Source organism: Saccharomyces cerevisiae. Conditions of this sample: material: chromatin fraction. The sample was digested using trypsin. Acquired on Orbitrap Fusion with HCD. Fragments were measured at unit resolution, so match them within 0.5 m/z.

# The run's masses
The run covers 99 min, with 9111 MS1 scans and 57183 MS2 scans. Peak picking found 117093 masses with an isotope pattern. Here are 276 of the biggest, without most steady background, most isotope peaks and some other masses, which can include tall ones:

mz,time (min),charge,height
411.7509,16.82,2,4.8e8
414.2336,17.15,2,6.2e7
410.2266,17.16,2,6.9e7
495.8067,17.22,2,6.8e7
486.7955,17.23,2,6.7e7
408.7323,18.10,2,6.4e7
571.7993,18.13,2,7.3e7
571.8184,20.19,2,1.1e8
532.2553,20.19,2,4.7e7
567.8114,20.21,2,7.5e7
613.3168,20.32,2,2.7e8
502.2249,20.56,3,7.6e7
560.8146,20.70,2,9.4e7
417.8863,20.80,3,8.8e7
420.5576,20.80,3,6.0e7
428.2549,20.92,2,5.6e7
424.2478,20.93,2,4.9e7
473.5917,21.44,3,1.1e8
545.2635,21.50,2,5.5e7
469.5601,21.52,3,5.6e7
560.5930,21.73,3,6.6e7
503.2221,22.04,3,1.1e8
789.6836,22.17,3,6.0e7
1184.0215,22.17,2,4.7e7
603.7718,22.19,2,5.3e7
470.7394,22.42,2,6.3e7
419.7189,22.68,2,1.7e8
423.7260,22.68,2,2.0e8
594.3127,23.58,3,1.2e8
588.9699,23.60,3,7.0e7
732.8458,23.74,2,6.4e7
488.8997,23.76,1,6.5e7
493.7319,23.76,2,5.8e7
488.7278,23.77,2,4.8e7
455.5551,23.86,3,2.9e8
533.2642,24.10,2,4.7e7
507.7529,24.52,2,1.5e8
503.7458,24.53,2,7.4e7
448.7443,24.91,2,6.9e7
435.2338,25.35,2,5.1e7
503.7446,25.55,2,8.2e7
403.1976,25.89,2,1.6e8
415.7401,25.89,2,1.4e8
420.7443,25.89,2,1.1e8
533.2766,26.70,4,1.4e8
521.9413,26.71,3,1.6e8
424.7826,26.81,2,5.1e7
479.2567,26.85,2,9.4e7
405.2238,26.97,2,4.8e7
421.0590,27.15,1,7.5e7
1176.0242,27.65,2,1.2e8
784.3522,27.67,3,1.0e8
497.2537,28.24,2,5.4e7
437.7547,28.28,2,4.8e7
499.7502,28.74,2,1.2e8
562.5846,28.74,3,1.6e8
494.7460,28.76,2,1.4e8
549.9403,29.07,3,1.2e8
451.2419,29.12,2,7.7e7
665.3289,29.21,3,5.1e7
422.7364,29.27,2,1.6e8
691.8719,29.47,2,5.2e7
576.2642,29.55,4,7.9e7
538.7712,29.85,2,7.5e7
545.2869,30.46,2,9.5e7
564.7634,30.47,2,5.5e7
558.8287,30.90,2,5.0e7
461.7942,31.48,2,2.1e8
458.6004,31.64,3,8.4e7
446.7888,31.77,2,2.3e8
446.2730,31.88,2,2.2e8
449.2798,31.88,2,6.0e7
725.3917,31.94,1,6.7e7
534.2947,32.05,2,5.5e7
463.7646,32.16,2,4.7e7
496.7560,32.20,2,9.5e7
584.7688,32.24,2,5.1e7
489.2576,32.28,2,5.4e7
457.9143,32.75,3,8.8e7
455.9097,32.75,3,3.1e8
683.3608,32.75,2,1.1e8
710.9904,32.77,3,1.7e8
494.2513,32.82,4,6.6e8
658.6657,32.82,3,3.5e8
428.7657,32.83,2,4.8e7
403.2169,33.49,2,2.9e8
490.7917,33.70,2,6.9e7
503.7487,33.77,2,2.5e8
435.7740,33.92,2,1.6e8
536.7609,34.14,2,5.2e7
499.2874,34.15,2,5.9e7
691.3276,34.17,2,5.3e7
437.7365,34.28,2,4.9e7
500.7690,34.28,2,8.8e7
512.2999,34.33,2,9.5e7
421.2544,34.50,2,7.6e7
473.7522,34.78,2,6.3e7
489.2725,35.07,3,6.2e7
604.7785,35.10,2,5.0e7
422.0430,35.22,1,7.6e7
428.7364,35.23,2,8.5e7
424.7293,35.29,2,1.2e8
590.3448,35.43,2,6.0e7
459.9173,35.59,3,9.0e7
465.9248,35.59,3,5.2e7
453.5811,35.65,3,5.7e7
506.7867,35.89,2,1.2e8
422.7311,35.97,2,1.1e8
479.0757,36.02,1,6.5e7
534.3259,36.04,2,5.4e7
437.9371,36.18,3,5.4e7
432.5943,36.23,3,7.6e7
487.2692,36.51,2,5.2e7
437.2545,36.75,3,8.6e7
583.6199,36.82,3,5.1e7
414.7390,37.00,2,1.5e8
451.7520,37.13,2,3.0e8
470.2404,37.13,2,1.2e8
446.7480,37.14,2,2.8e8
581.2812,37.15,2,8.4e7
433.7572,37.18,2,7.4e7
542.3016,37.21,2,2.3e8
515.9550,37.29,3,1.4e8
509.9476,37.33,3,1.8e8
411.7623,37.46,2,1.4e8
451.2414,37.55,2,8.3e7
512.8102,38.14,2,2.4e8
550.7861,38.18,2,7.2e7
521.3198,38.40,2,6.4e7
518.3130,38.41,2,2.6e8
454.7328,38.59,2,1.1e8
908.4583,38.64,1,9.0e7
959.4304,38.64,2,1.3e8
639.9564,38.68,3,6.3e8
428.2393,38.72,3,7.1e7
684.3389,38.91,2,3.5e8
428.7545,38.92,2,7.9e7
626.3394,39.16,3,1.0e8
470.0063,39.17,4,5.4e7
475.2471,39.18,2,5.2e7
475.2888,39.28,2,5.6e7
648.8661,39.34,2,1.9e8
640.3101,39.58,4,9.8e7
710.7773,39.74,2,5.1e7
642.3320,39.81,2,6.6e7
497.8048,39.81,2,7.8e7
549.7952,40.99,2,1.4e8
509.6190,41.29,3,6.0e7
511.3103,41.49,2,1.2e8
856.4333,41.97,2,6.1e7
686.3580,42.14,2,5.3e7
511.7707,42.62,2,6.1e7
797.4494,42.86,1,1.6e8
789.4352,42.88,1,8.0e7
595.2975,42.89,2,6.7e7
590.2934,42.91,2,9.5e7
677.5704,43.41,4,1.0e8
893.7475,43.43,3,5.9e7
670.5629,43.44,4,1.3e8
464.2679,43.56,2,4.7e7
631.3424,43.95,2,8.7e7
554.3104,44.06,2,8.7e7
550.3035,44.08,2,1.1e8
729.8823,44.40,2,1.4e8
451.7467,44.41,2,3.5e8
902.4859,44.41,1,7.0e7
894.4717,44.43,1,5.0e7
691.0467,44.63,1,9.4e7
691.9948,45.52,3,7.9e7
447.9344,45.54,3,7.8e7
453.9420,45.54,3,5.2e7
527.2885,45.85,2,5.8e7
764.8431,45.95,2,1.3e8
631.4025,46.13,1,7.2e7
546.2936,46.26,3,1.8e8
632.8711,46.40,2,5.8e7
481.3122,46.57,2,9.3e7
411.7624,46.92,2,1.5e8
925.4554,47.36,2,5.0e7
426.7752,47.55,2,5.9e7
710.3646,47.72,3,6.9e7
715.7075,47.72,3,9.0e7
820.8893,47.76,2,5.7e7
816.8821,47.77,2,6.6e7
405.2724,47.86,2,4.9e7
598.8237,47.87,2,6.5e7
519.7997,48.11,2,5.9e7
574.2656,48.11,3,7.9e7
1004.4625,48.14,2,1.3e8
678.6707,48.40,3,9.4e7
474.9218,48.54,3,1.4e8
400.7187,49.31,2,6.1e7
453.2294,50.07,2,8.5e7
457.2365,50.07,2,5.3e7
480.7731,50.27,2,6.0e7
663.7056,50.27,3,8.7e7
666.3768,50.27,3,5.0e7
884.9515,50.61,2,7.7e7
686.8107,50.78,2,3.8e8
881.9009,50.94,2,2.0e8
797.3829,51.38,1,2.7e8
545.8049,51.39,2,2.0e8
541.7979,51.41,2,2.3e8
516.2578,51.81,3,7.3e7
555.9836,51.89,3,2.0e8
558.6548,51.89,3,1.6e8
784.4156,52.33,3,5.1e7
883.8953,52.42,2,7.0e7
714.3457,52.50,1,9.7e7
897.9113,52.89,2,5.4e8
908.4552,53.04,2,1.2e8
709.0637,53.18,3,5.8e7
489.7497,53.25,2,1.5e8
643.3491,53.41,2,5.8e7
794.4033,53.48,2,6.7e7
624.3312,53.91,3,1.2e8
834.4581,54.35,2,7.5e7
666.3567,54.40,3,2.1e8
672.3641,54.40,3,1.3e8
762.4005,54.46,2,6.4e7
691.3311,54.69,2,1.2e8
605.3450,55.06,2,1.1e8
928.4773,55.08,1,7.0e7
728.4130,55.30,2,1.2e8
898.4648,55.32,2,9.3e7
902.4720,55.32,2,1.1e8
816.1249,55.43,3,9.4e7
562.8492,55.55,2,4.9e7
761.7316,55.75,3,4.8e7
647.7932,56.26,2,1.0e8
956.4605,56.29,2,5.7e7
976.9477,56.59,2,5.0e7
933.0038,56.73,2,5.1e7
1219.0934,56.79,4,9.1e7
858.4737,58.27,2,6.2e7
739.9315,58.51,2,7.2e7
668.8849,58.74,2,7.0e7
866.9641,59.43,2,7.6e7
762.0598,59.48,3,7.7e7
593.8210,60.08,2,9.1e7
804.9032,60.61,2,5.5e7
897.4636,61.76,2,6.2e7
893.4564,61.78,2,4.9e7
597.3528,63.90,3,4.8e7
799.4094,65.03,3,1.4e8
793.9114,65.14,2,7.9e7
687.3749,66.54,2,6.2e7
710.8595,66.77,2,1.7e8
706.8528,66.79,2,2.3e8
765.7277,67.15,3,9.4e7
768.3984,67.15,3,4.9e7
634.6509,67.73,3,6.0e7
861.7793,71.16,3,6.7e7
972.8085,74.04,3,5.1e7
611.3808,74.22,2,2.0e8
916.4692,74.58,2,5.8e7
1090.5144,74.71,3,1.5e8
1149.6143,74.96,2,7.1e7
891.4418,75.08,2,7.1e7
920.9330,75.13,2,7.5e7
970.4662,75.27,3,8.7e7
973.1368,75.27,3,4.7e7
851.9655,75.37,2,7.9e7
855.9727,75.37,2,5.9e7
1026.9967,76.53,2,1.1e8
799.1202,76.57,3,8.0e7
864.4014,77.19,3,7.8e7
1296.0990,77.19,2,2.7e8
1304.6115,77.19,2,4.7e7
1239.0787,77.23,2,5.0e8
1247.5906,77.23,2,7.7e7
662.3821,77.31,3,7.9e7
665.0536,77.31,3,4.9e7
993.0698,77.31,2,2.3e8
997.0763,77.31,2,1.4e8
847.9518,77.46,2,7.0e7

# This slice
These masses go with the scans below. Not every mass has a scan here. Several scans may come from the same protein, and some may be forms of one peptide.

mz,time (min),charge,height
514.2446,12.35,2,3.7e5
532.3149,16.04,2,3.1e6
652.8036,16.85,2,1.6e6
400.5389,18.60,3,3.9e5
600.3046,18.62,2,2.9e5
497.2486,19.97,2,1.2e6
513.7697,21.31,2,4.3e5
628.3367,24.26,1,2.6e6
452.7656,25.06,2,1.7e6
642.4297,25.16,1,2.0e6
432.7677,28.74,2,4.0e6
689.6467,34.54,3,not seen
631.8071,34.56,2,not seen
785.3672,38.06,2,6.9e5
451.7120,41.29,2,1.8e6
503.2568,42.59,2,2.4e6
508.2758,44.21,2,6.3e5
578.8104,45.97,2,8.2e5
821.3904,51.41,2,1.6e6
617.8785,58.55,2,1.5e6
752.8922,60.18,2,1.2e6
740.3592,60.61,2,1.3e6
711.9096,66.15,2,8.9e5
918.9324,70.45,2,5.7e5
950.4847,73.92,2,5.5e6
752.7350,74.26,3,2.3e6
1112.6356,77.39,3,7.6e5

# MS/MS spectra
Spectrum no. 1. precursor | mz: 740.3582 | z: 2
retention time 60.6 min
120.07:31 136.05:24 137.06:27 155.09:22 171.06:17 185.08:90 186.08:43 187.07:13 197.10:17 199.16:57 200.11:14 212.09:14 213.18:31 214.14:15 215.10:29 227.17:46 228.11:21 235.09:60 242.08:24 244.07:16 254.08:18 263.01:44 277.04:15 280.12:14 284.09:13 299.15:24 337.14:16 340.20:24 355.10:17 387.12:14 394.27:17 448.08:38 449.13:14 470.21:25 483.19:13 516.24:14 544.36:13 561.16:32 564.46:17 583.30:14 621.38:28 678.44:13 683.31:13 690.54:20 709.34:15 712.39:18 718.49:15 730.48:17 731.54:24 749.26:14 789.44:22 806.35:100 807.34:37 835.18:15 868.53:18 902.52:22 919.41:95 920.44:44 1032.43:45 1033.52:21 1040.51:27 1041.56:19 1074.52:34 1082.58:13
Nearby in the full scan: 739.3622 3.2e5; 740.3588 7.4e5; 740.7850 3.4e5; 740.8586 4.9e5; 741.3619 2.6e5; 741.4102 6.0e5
Peak labels:
  185.08 y1 +R[+10.0083]
  387.12 y3 +SD
  749.26 y6 +QSF
  806.35 y7 +G
  919.41 y8 +I
  1032.43 y9 +I
  263.01 b2 +DF
  448.08 b4 +GQ
  561.16 b5 +I
  235.09 a2
  731.54 p-H2O^2
  120.07 immonium F
  449.13 b4 M+1
  807.34 y7 M+1
  920.44 y8 M+1
  1033.52 y9 M+1
Possible identities: {"DFGQIIGQSFSDR[+10.0083]": 0.99}
Protein: Mannan polymerase II complex ANP1 subunit (ANP1, P32629)

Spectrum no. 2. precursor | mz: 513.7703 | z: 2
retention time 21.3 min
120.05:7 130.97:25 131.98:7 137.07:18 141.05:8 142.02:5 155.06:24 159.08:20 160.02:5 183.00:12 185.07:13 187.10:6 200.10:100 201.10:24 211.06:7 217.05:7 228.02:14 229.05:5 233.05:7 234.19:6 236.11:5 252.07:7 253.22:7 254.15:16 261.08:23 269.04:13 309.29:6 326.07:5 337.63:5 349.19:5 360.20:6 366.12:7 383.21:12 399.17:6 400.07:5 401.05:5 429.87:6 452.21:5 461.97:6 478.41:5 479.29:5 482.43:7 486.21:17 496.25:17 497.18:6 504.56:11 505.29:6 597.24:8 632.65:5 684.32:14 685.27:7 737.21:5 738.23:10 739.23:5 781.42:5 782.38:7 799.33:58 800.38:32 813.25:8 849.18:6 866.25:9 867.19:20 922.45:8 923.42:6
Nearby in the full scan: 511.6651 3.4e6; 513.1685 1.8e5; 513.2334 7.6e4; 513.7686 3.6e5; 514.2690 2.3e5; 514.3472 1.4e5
Peak labels:
  155.06 y1 +K[+8.0142]
  269.04 y2 +N
  383.21 y3 +N
  496.25 y4 +L
  597.24 y5 +T
  684.32 y6 +S
  799.33 y7 +D
  228.02 b2 +NI
  137.07 y1-H2O
  252.07 y2-NH3
  366.12 y3-NH3
  781.42 y7-H2O
  782.38 y7-NH3
  211.06 b2-NH3
  326.07 b3-NH3
  200.10 a2
  504.56 p-H2O^2
  497.18 y4 M+1
  685.27 y6 M+1
  800.38 y7 M+1
Possible identities: {"NIDSTLNNK[+8.0142]": 0.99}
Protein: Mannan polymerase II complex ANP1 subunit (ANP1, P32629)

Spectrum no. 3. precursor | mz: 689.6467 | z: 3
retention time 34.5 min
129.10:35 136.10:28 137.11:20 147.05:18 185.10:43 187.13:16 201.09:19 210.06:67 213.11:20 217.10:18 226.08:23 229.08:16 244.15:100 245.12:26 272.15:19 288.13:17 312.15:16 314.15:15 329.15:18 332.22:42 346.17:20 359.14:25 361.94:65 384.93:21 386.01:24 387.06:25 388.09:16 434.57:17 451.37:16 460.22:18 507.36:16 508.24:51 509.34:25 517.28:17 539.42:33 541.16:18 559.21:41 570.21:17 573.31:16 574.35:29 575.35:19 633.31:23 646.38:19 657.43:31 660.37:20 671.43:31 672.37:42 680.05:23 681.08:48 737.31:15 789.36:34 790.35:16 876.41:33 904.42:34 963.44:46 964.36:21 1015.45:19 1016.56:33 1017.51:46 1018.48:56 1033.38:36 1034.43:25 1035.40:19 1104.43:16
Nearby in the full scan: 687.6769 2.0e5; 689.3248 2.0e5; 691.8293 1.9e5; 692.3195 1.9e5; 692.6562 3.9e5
Peak labels:
  147.05 y1 +K
  460.22 y4 +TDP
  573.31 y5 +L
  876.41 y8 +STD
  963.44 y9 +S
  559.21 b5
  660.37 b6 +T
  904.42 b8 +ED
  1033.38 b9 +E
  517.28 b9^2
  1104.43 b10 +A
  129.10 y1-H2O
  541.16 b5-H2O
  1015.45 b9-H2O
  508.24 b9-H2O^2
  226.08 b2-H2O or y2-H2O
  244.15 y2 or b2
  359.14 y3 or b3
  789.36 y7 or b7
  964.36 y9 M+1
Possible identities: {"KDDSITEDEASSTDLTDPK": 0.99}
Protein: Stress response protein NST1 (NST1, P53935)

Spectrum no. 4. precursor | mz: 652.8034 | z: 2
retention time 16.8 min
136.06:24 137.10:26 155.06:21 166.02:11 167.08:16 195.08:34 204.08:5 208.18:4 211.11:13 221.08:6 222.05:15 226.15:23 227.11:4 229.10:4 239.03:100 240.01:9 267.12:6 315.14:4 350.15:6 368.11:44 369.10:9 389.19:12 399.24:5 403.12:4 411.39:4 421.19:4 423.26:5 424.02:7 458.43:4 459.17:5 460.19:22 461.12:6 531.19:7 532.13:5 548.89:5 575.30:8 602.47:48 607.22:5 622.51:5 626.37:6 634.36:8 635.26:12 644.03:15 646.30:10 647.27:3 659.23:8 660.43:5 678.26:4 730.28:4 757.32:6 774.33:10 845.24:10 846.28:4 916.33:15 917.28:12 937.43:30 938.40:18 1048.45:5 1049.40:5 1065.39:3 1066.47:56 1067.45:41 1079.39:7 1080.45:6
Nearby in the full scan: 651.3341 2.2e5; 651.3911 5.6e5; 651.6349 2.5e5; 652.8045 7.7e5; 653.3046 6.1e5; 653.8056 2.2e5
Peak labels:
  155.06 y1 +K[+8.0142]
  226.15 y2 +A
  389.19 y3 +Y
  460.19 y4 +A
  575.30 y5 +D
  646.30 y6 +A
  774.33 y7 +Q
  937.43 y8 +Y
  1066.47 y9 +E
  602.47 y10^2 +H
  239.03 b2 +TH
  368.11 b3 +E
  531.19 b4 +Y
  659.23 b5 +Q
  730.28 b6 +A
  845.24 b7 +D
  916.33 b8 +A
  1079.39 b9 +Y
  137.10 y1-H2O
  208.18 y2-H2O
  757.32 y7-NH3
  1048.45 y9-H2O
  221.08 b2-H2O
  350.15 b3-H2O
  211.11 a2
  644.03 p-H2O^2
  136.06 immonium Y
  369.10 b3 M+1
  461.12 y4 M+1
  647.27 y6 M+1
  846.28 b7 M+1
  938.40 y8 M+1
  1067.45 y9 M+1
Possible identities: {"THEYQADAYAK[+8.0142]": 0.99}
Protein: CAAX prenyl protease 1 (STE24, P47154)

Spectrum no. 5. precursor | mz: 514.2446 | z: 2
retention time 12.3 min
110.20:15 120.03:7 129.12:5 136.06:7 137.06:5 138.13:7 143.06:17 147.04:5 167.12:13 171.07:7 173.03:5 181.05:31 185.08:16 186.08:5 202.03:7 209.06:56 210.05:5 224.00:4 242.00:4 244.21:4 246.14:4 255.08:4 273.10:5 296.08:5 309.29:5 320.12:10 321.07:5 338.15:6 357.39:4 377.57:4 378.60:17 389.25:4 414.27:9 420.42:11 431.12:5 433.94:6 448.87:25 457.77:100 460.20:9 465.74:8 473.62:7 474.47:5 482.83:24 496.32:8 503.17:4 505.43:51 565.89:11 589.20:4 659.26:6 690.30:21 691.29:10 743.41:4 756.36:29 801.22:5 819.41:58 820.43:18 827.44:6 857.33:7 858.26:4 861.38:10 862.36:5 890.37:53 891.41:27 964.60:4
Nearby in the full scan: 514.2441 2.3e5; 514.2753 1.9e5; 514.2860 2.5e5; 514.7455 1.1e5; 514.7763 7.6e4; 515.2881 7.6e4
Peak labels:
  185.08 y1 +R[+10.0083]
  242.00 y2 +G
  389.25 y3 +F
  460.20 y4 +A
  589.20 y5 +E
  690.30 y6 +T
  819.41 y7 +E
  890.37 y8 +A
  209.06 b2 +HA
  338.15 b3 +E
  167.12 y1-H2O
  224.00 y2-H2O
  320.12 b3-H2O
  181.05 a2
  505.43 p-H2O^2
  120.03 immonium F
  691.29 y6 M+1
  820.43 y7 M+1
  891.41 y8 M+1
Possible identities: {"HAETEAFGR[+10.0083]": 0.99}
Protein: Mannan polymerase II complex ANP1 subunit (ANP1, P32629)

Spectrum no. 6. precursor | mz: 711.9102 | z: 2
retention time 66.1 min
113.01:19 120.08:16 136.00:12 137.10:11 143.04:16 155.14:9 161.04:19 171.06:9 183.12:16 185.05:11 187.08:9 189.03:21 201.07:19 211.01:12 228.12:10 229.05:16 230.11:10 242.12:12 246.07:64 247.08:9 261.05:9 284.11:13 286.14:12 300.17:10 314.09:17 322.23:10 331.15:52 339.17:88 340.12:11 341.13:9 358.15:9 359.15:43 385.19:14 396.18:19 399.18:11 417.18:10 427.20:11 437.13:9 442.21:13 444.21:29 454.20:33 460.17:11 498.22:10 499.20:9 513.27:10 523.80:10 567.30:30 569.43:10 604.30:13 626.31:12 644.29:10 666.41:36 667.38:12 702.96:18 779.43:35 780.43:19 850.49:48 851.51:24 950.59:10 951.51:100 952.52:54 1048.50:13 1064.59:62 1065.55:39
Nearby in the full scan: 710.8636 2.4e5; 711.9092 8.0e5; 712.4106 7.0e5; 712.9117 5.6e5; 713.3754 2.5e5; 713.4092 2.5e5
Peak labels:
  155.14 y1 +K[+8.0142]
  242.12 y2 +S
  339.17 y3 +P
  454.20 y4 +D
  567.30 y5 +I
  666.41 y6 +V
  779.43 y7 +I
  850.49 y8 +A
  951.51 y9 +T
  1064.59 y10 +L
  189.03 b2 +GM
  246.07 b3 +G
  359.15 b4 +L
  644.29 b7 +LTA
  437.13 y4-NH3
  171.06 b2-H2O
  228.12 b3-H2O
  626.31 b7-H2O
  161.04 a2
  331.15 a4
  444.21 a5
  702.96 p-H2O^2
  667.38 y6 M+1
  780.43 y7 M+1
  851.51 y8 M+1
  952.52 y9 M+1
  1065.55 y10 M+1
Possible identities: {"GMGLLTAIVIDPSK[+8.0142]": 0.99}
Protein: Ornithine aminotransferase (CAR2, P07991)

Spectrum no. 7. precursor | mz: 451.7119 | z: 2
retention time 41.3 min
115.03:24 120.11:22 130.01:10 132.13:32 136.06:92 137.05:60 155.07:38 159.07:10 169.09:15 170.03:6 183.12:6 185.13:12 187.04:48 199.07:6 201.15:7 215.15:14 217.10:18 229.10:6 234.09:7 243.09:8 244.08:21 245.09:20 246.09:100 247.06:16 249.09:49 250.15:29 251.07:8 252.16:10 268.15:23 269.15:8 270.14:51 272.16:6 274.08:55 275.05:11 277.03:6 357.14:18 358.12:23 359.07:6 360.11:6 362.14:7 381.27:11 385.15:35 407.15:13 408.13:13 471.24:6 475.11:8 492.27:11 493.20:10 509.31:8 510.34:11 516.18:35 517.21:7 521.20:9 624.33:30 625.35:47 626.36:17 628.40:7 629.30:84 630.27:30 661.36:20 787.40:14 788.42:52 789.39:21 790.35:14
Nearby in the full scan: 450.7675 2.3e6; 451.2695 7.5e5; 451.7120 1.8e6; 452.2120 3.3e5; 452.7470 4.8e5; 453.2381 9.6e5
Peak labels:
  155.07 y1 +K[+8.0142]
  270.14 y2 +D
  385.15 y3 +D
  516.18 y4 +M
  629.30 y5 +L
  408.13 y6^2 +W
  274.08 b2 +SW
  252.16 y2-H2O
  246.09 a2
  159.07 immonium W
  517.21 y4 M+1
  630.27 y5 M+1
Possible identities: {"SWLMDDK[+8.0142]": 0.99}
Protein: Eukaryotic translation initiation factor 3 subunit B (PRT1, P06103)

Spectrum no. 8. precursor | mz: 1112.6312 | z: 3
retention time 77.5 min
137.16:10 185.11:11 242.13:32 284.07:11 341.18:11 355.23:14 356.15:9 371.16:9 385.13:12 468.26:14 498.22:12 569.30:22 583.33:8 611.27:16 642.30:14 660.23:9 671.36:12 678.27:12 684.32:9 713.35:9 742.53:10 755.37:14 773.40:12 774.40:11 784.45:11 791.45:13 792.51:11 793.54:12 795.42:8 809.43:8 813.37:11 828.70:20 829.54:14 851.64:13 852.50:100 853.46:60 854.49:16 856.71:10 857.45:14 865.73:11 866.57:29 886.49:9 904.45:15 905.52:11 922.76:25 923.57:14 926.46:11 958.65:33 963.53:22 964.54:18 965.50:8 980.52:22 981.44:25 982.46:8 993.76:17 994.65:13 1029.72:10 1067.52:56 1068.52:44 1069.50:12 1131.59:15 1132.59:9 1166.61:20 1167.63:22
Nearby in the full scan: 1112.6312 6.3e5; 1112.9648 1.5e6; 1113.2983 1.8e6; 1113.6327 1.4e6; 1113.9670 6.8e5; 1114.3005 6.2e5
Peak labels:
  242.13 y2 +SK[+8.0142]
  355.23 y3 +L
  468.26 y4 +L
  569.30 y5 +T
  684.32 y6 +D
  755.37 y7 +A
  852.50 y8 +P
  980.52 y9 +Q
  1067.52 y10 +S
  1166.61 y11 +V
  678.27 b7
  791.45 b8 +L
  904.45 b9 +L
  1131.59 b11 +NL
  922.76 b19^2
  993.76 b21^2 +AA
  963.53 y9-NH3
  371.16 b4-H2O
  773.40 b8-H2O
  886.49 b9-H2O
  853.46 y8 M+1
  964.54 y9-NH3 M+1
  1068.52 y10 M+1
  1132.59 b11 M+1
Possible identities: {"LSSTSTTLLNLLSGLTAGLAAAIVSQPADTLLSK[+8.0142]": 0.90}
Protein: Mitochondrial phosphate carrier protein (MIR1, P23641)

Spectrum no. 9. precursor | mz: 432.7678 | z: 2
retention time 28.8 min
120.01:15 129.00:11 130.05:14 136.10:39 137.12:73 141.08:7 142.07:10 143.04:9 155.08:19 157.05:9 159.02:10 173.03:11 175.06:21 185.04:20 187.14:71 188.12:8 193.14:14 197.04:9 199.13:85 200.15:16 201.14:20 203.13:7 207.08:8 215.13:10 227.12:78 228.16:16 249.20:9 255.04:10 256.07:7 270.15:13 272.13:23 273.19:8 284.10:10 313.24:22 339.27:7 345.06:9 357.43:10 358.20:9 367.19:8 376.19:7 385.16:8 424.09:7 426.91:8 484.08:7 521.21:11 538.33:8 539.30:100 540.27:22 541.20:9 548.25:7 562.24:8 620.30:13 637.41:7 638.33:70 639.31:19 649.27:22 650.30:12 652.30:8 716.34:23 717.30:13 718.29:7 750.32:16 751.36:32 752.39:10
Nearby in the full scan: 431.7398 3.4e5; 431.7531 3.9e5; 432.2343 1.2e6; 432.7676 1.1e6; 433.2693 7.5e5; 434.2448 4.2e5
Peak labels:
  155.08 y1 +K[+8.0142]
  313.24 y3 +GT
  539.30 y5 +PE
  270.15 y5^2
  638.33 y6 +V
  751.36 y7 +L
  376.19 y7^2
  227.12 b2 +IL
  137.12 y1-H2O
  521.21 y5-H2O
  620.30 y6-H2O
  199.13 a2
  540.27 y5 M+1
  639.31 y6 M+1
  752.39 y7 M+1
Possible identities: {"ILVPEGTK[+8.0142]": 0.99}
Protein: Dihydrolipoyllysine-residue acetyltransferase component of pyruvate dehydrogenase complex, mitochondrial (LAT1, P12695)

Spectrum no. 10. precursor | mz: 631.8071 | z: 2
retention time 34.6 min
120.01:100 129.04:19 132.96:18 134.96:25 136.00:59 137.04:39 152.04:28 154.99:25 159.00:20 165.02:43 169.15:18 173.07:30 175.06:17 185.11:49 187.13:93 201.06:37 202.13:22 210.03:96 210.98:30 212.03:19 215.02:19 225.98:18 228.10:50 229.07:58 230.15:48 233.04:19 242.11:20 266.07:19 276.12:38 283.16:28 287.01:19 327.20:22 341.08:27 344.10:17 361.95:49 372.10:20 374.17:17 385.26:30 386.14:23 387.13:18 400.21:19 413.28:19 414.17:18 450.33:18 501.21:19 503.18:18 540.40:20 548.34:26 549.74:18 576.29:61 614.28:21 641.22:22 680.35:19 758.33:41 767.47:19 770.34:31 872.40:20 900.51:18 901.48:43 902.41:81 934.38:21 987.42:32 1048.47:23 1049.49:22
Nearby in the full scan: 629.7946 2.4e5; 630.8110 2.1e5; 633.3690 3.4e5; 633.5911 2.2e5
Peak labels: none
Possible identities: no confident match

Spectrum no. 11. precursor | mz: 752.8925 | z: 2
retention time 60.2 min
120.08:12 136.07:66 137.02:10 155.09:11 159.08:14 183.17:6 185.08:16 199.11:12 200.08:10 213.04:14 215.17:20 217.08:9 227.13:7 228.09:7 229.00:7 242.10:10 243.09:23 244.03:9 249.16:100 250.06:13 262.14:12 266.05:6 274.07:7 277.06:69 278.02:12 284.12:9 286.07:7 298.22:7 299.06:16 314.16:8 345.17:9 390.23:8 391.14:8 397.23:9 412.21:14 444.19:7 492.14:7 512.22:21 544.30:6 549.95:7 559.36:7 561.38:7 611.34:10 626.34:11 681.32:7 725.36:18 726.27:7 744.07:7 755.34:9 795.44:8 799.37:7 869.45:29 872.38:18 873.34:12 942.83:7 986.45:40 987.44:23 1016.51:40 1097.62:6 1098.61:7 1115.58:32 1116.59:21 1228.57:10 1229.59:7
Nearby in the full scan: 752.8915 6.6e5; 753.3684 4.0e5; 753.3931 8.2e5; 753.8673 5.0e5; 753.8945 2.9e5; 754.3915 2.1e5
Peak labels:
  155.09 y1 +K[+8.0142]
  284.12 y2 +E
  397.23 y3 +L
  512.22 y4 +D
  611.34 y5 +V
  725.36 y6 +N
  872.38 y7 +F
  986.45 y8 +N
  1115.58 y9 +E
  1228.57 y10 +L
  277.06 b2 +YL
  390.23 b3 +L
  266.05 y2-H2O
  1097.62 y9-H2O
  1098.61 y9-NH3
  249.16 a2
  744.07 p-H2O^2
  120.08 immonium F
  726.27 y6 M+1
  873.34 y7 M+1
  987.44 y8 M+1
  1116.59 y9 M+1
  1229.59 y10 M+1
Possible identities: {"YLLENFNVDLEK[+8.0142]": 0.99}
Protein: Saccharolysin (PRD1, P25375)

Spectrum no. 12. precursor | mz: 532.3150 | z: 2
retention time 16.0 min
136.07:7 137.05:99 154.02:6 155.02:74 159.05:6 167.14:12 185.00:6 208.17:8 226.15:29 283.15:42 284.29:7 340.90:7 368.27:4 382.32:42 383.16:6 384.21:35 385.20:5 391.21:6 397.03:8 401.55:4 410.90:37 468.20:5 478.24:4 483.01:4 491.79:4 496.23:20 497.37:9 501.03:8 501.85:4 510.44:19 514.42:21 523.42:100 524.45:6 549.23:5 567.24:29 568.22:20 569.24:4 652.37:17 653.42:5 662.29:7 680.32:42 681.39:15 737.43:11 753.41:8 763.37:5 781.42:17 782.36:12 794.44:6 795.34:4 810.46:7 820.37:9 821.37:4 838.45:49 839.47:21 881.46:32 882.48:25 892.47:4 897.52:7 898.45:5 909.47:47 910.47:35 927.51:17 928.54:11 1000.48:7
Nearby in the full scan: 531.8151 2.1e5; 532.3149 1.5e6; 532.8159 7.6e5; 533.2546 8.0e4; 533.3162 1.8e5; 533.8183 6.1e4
Peak labels:
  155.02 y1 +K[+8.0142]
  226.15 y2 +A
  283.15 y3 +G
  384.21 y4 +T
  897.52 y9
  496.23 b4
  567.24 b5 +A
  680.32 b6 +L
  781.42 b7 +T
  838.45 b8 +G
  909.47 b9 +A
  137.05 y1-H2O
  208.17 y2-H2O
  478.24 b4-H2O
  549.23 b5-H2O
  662.29 b6-H2O
  763.37 b7-H2O
  820.37 b8-H2O
  892.47 b9-NH3
  468.20 a4
  652.37 a6
  753.41 a7
  810.46 a8
  523.42 p-H2O^2
  385.20 y4 M+1
  681.39 b6 M+1
  839.47 b8 M+1
  898.45 y9 M+1
  910.47 b9 M+1
Possible identities: {"R[+10.0083]TVEALTGAK[+8.0142]": 0.99}
Protein: 2-isopropylmalate synthase (LEU4, P06208) (or a close relative)

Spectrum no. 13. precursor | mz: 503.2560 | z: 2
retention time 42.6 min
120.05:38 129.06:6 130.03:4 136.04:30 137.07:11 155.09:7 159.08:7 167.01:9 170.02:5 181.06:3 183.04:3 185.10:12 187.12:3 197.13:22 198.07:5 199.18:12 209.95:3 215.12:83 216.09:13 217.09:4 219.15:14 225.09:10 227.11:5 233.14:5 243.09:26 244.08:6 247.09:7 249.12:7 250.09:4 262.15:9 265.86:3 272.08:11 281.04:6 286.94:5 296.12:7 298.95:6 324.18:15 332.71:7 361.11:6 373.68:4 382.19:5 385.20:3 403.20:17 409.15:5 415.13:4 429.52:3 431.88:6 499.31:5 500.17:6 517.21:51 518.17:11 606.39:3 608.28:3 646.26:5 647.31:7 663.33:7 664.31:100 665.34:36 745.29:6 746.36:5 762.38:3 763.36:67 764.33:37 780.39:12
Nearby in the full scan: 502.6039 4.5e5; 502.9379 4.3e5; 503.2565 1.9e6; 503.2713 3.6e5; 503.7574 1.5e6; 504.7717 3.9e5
Peak labels:
  185.10 y1 +R[+10.0083]
  272.08 y2 +S
  403.20 y3 +M
  517.21 y4 +N
  664.31 y5 +F
  763.36 y6 +V
  382.19 y6^2
  243.09 b2 +EI
  167.01 y1-H2O
  385.20 y3-H2O
  500.17 y4-NH3
  646.26 y5-H2O
  647.31 y5-NH3
  745.29 y6-H2O
  225.09 b2-H2O
  324.18 b3-H2O
  215.12 a2
  120.05 immonium F
  518.17 y4 M+1
  665.34 y5 M+1
  764.33 y6 M+1
Possible identities: {"EIVFNMSR[+10.0083]": 0.99}
Protein: 2-isopropylmalate synthase (LEU4, P06208) (or a close relative)

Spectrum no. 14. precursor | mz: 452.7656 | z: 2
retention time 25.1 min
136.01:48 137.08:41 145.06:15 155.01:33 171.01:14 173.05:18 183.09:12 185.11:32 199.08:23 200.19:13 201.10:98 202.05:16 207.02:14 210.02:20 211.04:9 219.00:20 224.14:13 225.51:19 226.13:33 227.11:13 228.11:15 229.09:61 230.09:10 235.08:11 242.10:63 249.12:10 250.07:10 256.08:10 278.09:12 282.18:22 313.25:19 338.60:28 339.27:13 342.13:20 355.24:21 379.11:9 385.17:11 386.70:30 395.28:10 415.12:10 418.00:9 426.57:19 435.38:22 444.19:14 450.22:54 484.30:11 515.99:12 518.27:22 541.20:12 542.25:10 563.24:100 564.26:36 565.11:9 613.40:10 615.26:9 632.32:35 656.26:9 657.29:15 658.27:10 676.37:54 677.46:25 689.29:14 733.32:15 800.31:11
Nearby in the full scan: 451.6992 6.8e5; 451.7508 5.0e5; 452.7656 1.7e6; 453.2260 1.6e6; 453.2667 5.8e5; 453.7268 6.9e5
Peak labels:
  185.11 y1 +R[+10.0083]
  313.25 y2 +Q
  450.22 y3 +H
  563.24 y4 +L
  282.18 y4^2
  676.37 y5 +I
  395.28 y6^2 +L
  229.09 b2 +DL
  342.13 b3 +I
  201.10 a2
  564.26 y4 M+1
  677.46 y5 M+1
Possible identities: {"DLILHQR[+10.0083]": 0.99}
Protein: Eukaryotic translation initiation factor 3 subunit B (PRT1, P06103)

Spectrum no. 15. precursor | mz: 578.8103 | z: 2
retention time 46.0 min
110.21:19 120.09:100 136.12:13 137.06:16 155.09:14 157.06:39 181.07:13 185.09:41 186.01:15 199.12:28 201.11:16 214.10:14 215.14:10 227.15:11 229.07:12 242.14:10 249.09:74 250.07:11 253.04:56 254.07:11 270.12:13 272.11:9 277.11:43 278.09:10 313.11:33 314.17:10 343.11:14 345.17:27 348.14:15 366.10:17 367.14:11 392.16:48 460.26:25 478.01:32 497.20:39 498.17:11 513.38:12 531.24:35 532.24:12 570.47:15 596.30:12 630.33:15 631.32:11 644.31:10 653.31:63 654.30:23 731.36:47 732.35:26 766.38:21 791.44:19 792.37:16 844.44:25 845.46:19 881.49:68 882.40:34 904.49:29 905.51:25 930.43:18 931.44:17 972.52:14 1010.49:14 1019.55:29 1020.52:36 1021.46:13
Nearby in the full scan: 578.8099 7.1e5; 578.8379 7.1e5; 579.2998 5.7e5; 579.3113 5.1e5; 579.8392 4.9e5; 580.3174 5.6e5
Peak labels:
  185.09 y1 +R[+10.0083]
  531.24 y4 +QFA
  644.31 y5 +L
  791.44 y6 +F
  904.49 y7 +I
  1019.55 y8 +D
  253.04 b2 +HD
  366.10 b3 +I
  972.52 b8
  348.14 b3-H2O
  120.09 immonium F
  532.24 y4 M+1
Possible identities: {"HDIFLQFAR[+10.0083]": 0.99}
Protein: Saccharolysin (PRD1, P25375)

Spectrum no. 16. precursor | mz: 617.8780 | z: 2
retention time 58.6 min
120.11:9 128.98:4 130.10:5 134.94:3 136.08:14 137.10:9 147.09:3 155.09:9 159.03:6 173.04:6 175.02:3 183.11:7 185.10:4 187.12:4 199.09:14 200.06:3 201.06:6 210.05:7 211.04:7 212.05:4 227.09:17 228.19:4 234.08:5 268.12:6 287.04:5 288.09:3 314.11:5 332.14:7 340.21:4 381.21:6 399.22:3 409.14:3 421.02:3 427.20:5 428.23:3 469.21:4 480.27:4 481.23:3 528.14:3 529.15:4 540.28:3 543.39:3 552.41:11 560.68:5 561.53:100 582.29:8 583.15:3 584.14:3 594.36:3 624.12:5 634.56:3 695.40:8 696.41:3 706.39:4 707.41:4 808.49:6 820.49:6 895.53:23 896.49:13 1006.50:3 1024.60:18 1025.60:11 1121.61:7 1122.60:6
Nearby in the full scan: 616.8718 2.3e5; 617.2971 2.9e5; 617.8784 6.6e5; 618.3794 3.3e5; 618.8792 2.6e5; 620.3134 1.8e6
Peak labels:
  155.09 y1 +K[+8.0142]
  268.12 y2 +I
  381.21 y3 +L
  582.29 y5 +NS
  695.40 y6 +I
  808.49 y7 +L
  895.53 y8 +S
  1024.60 y9 +E
  1121.61 y10 +P
  561.53 y10^2
  211.04 b2 +IP
  340.21 b3 +E
  427.20 b4 +S
  540.28 b5 +L
  1006.50 y9-H2O
  552.41 y10-H2O^2
  409.14 b4-H2O
  183.11 a2
  399.22 a4
  583.15 y5 M+1
  696.41 y6 M+1
  896.49 y8 M+1
  1025.60 y9 M+1
  1122.60 y10 M+1
Possible identities: {"IPESLINSLIK[+8.0142]": 0.99}
Protein: Saccharolysin (PRD1, P25375)

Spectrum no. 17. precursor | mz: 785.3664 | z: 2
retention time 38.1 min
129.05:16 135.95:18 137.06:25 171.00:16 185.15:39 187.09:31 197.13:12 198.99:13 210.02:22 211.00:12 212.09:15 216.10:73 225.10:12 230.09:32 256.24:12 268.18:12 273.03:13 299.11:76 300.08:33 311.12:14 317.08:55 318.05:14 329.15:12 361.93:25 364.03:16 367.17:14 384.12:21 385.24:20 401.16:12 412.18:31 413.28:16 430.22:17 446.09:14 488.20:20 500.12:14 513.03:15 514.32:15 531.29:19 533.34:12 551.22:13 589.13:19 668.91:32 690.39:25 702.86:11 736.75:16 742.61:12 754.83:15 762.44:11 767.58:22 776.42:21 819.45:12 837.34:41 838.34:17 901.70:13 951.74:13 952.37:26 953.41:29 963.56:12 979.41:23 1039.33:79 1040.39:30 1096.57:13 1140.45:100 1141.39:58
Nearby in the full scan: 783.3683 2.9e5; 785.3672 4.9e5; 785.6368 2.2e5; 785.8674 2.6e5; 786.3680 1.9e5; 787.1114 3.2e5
Peak labels:
  185.15 y1 +R[+10.0083]
  401.16 y3 +TD
  488.20 y4 +S
  589.13 y5 +T
  690.39 y6 +T
  837.34 y7 +F
  952.37 y8 +D
  1039.33 y9 +S
  1140.45 y10 +T
  216.10 b2 +TN
  317.08 b3 +T
  430.22 b4 +I
  531.29 b5 +T
  384.12 y3-NH3
  198.99 b2-NH3
  299.11 b3-H2O
  412.18 b4-H2O
  953.41 a9
  776.42 p-H2O^2
  838.34 y7 M+1
  1040.39 y9 M+1
  1141.39 y10 M+1
Possible identities: {"TNTITSDFTTSTDR[+10.0083]": 0.99}
Protein: Pheromone alpha factor receptor (STE2, D6VTK4)

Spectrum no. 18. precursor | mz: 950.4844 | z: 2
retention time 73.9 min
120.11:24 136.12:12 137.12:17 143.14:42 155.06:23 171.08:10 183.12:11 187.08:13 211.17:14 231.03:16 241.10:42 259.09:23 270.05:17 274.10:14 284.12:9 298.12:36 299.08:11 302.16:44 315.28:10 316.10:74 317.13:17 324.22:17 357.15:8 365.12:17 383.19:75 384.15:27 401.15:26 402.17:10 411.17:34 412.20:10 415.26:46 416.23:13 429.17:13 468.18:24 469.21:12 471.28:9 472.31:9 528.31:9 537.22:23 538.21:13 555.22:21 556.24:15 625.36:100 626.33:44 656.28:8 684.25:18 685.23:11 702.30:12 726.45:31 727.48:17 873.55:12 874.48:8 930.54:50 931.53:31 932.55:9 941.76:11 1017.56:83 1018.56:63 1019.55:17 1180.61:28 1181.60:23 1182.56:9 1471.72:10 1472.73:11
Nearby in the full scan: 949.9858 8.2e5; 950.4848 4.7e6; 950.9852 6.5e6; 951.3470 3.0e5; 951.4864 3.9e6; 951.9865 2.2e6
Peak labels:
  155.06 y1 +K[+8.0142]
  302.16 y2 +F
  415.26 y3 +L
  528.31 y4 +I
  625.36 y5 +P
  726.45 y6 +T
  873.55 y7 +F
  930.54 y8 +G
  1017.56 y9 +S
  1180.61 y10 +Y
  1471.72 y13 +GSF
  259.09 b2 +EE
  316.10 b3 +G
  429.17 b4 +I
  137.12 y1-H2O
  284.12 y2-H2O
  241.10 b2-H2O
  298.12 b3-H2O
  411.17 b4-H2O
  468.18 b5-H2O
  555.22 b6-H2O
  702.30 b7-H2O
  231.03 a2
  401.15 a4
  941.76 p-H2O^2
  120.11 immonium F
  136.12 immonium Y
  412.20 b4-H2O M+1
  416.23 y3 M+1
  626.33 y5 M+1
  727.48 y6 M+1
  874.48 y7 M+1
  931.53 y8 M+1
  1018.56 y9 M+1
  1181.60 y10 M+1
  1472.73 y13 M+1
Possible identities: {"EEGIGSFYSGFTPILFK[+8.0142]": 0.99}
Protein: Mitochondrial phosphate carrier protein (MIR1, P23641)

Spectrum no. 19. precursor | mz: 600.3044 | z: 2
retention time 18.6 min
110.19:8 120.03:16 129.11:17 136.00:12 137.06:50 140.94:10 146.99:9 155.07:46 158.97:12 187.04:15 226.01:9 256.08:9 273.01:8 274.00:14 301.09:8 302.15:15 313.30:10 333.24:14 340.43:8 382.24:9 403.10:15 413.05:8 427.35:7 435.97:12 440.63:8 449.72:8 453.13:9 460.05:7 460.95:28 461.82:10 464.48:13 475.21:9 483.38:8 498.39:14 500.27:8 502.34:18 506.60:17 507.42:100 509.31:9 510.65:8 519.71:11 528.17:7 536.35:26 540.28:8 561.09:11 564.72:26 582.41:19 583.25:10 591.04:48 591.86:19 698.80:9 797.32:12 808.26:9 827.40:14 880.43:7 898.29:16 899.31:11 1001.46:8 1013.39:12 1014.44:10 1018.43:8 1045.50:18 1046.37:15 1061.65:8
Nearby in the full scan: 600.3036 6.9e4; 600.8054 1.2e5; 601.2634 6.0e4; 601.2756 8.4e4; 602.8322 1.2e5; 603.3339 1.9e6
Peak labels:
  155.07 y1 +K[+8.0142]
  302.15 y2 +F
  403.10 y3 +T
  827.40 y6 +ER[+10.0083]E
  1013.39 y8 +SV
  507.42 y8^2
  564.72 y9^2 +D
  187.04 b2 +AD
  274.00 b3 +S
  502.34 b5 +VE
  797.32 b7 +R[+10.0083]E
  898.29 b8 +T
  1045.50 b9 +F
  137.06 y1-H2O
  256.08 b3-H2O
  880.43 b8-H2O
  158.97 a2
  591.04 p-H2O^2
  120.03 immonium F
  899.31 b8 M+1
  1014.44 y8 M+1
  1046.37 b9 M+1
Possible identities: {"ADSVER[+10.0083]ETFK[+8.0142]": 0.99}
Protein: Saccharolysin (PRD1, P25375)

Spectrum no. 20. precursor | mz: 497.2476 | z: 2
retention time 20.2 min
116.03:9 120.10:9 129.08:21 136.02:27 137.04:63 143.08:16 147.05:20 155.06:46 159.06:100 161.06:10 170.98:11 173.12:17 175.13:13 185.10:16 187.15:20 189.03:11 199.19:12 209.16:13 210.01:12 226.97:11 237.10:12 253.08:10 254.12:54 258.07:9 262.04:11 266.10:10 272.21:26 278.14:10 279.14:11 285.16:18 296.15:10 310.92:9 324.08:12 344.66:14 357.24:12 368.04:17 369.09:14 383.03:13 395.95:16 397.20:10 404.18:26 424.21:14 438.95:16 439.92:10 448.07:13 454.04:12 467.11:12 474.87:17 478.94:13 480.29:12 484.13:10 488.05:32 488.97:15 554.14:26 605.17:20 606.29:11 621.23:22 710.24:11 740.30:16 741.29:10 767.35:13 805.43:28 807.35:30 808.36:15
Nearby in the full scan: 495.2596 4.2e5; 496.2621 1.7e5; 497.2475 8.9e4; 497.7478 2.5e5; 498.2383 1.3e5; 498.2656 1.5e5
Peak labels:
  155.06 y1 +K[+8.0142]
  254.12 y2 +V
  484.13 y4 +DD
  621.23 y5 +H
  807.35 y6 +W
  404.18 y6^2
  187.15 b2 +SV
  740.30 b6
  137.04 y1-H2O
  237.10 y2-NH3
  488.05 p-H2O^2
  741.29 b6 M+1
  808.36 y6 M+1
Possible identities: {"SVWHDDVK[+8.0142]": 0.99}
Protein: Saccharolysin (PRD1, P25375)

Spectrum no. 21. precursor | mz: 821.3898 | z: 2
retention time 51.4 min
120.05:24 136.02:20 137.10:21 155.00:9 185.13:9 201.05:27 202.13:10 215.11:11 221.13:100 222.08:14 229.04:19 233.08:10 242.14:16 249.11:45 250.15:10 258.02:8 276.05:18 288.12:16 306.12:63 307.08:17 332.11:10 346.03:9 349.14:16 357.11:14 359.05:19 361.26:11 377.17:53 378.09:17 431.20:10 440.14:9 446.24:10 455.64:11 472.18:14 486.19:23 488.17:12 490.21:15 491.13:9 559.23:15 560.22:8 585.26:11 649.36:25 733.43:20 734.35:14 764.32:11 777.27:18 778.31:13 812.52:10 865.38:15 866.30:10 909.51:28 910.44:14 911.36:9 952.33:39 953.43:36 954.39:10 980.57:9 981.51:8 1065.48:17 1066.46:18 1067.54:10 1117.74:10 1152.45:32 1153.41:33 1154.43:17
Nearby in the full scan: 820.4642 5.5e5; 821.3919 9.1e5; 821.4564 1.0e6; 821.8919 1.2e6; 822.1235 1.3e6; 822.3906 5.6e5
Peak labels:
  155.00 y1 +K[+8.0142]
  242.14 y2 +S
  357.11 y3 +D
  486.19 y4 +E
  649.36 y5 +Y
  764.32 y6 +D
  865.38 y7 +T
  952.33 y8 +S
  1065.48 y9 +L
  1152.45 y10 +S
  249.11 b2 +TF
  306.12 b3 +G
  377.17 b4 +A
  490.21 b5 +I
  777.27 b8 +SLS
  137.10 y1-H2O
  288.12 b3-H2O
  359.05 b4-H2O
  472.18 b5-H2O
  559.23 b6-H2O
  221.13 a2
  349.14 a4
  812.52 p-H2O^2
  120.05 immonium F
  136.02 immonium Y
  378.09 b4 M+1
  866.30 y7 M+1
Possible identities: {"TFGAISLSTDYEDSK[+8.0142]": 0.99}
Protein: Ornithine aminotransferase (CAR2, P07991)

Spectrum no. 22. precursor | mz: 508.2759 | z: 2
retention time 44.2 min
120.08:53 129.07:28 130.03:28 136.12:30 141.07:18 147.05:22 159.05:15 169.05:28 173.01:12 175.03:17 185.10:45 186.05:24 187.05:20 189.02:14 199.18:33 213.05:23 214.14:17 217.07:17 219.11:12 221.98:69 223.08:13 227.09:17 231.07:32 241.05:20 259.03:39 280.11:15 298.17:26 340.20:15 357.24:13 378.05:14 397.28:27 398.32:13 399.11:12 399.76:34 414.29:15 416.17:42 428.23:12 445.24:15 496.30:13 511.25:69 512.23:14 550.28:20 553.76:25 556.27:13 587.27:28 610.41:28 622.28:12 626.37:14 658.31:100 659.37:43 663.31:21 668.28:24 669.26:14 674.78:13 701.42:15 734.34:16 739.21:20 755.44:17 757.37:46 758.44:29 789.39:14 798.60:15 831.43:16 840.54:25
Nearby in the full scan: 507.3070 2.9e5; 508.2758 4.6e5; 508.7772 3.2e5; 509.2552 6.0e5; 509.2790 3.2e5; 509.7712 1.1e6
Peak labels:
  185.10 y1 +R[+10.0083]
  298.17 y2 +I
  397.28 y3 +V
  511.25 y4 +N
  658.31 y5 +F
  757.37 y6 +V
  259.03 b2 +EE
  831.43 b7
  280.11 y2-H2O
  241.05 b2-H2O
  231.07 a2
  120.08 immonium F
  512.23 y4 M+1
  659.37 y5 M+1
  758.44 y6 M+1
Possible identities: {"EEVFNVIR[+10.0083]": 0.99}
Protein: Stress response protein NST1 (NST1, P53935)

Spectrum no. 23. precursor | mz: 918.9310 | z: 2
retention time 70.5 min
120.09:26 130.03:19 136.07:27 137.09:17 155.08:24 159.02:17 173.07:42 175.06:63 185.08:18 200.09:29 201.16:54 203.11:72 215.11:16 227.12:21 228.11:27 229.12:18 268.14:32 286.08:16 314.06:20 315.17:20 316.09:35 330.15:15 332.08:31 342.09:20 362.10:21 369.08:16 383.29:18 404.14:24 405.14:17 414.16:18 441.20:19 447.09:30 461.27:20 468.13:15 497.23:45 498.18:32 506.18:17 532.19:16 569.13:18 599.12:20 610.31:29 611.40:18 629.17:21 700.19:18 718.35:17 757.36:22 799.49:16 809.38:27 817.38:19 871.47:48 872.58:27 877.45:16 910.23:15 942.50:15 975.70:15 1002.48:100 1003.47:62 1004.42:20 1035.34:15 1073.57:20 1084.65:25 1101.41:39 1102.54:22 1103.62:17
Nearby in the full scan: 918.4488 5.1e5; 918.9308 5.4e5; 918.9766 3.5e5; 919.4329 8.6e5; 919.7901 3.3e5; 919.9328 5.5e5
Peak labels:
  155.08 y1 +K[+8.0142]
  268.14 y2 +L
  383.29 y3 +D
  497.23 y4 +N
  610.31 y5 +L
  757.36 y6 +F
  871.47 y7 +N
  1002.48 y8 +M
  1101.41 y9 +V
  203.11 b2 +MA
  332.08 b3 +E
  447.09 b4 +D
  185.08 b2-H2O
  314.06 b3-H2O
  817.38 b8-H2O
  175.06 a2
  506.18 a5
  120.09 immonium F
  872.58 y7 M+1
  1003.47 y8 M+1
  1102.54 y9 M+1
Possible identities: {"MAEDSTTVMNFLNDLK[+8.0142]": 0.99}
Protein: Saccharolysin (PRD1, P25375)

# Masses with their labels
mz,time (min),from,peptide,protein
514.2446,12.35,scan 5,HAETEAFGR[+10.0083],ANP1
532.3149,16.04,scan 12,R[+10.0083]TVEALTGAK[+8.0142],LEU4 (or a close relative)
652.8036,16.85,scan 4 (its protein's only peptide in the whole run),THEYQADAYAK[+8.0142],STE24 (rests on one peptide)
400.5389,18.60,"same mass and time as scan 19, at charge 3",ADSVER[+10.0083]ETFK[+8.0142],PRD1
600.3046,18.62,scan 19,ADSVER[+10.0083]ETFK[+8.0142],PRD1
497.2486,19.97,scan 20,SVWHDDVK[+8.0142],PRD1
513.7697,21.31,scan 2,NIDSTLNNK[+8.0142],ANP1
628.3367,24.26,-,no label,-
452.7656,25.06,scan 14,DLILHQR[+10.0083],PRT1
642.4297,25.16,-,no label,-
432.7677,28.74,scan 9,ILVPEGTK[+8.0142],LAT1
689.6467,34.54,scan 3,KDDSITEDEASSTDLTDPK,NST1
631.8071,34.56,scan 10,no label,-
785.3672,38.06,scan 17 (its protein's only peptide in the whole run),TNTITSDFTTSTDR[+10.0083],STE2 (rests on one peptide)
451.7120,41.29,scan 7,SWLMDDK[+8.0142],PRT1
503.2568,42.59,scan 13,EIVFNMSR[+10.0083],LEU4 (or a close relative)
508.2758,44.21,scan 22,EEVFNVIR[+10.0083],NST1
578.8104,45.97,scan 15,HDIFLQFAR[+10.0083],PRD1
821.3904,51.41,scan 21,TFGAISLSTDYEDSK[+8.0142],CAR2
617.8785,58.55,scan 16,IPESLINSLIK[+8.0142],PRD1
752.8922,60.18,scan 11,YLLENFNVDLEK[+8.0142],PRD1
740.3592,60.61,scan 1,DFGQIIGQSFSDR[+10.0083],ANP1
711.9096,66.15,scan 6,GMGLLTAIVIDPSK[+8.0142],CAR2
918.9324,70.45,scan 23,MAEDSTTVMNFLNDLK[+8.0142],PRD1
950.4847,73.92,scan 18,EEGIGSFYSGFTPILFK[+8.0142],MIR1
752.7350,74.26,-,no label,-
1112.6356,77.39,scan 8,LSSTSTTLLNLLSGLTAGLAAAIVSQPADTLLSK[+8.0142],MIR1

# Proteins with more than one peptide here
- Scans 1, 2 and 5: 3 peptides of Mannan polymerase II complex ANP1 subunit (ANP1, P32629). These scans cover residues 156-168, 327-335 and 411-419 of its 500 residues.
- Scans 3 and 22: 2 peptides of Stress response protein NST1 (NST1, P53935). These scans cover residues 120-127 and 335-353 of its 1240 residues.
- Scans 6 and 21: 2 peptides of Ornithine aminotransferase (CAR2, P07991). These scans cover residues 149-163 and 356-369 of its 424 residues.
- Scans 7 and 14: 2 peptides of Eukaryotic translation initiation factor 3 subunit B (PRT1, P06103). These scans cover residues 191-197 and 701-707 of its 763 residues.
- Scans 8 and 18: 2 peptides of Mitochondrial phosphate carrier protein (MIR1, P23641). These scans cover residues 163-179 and 208-241 of its 311 residues.
- Scans 11, 15, 16, 19, 20 and 23: 6 peptides of Saccharolysin (PRD1, P25375). These scans cover residues 131-139, 148-157, 306-321, 366-377, 413-420 and 560-570 of its 712 residues.
- Scans 12 and 13: 2 peptides of 2-isopropylmalate synthase (LEU4, P06208). These scans cover residues 140-149 and 165-172 of its 619 residues. Each could also come from a close relative.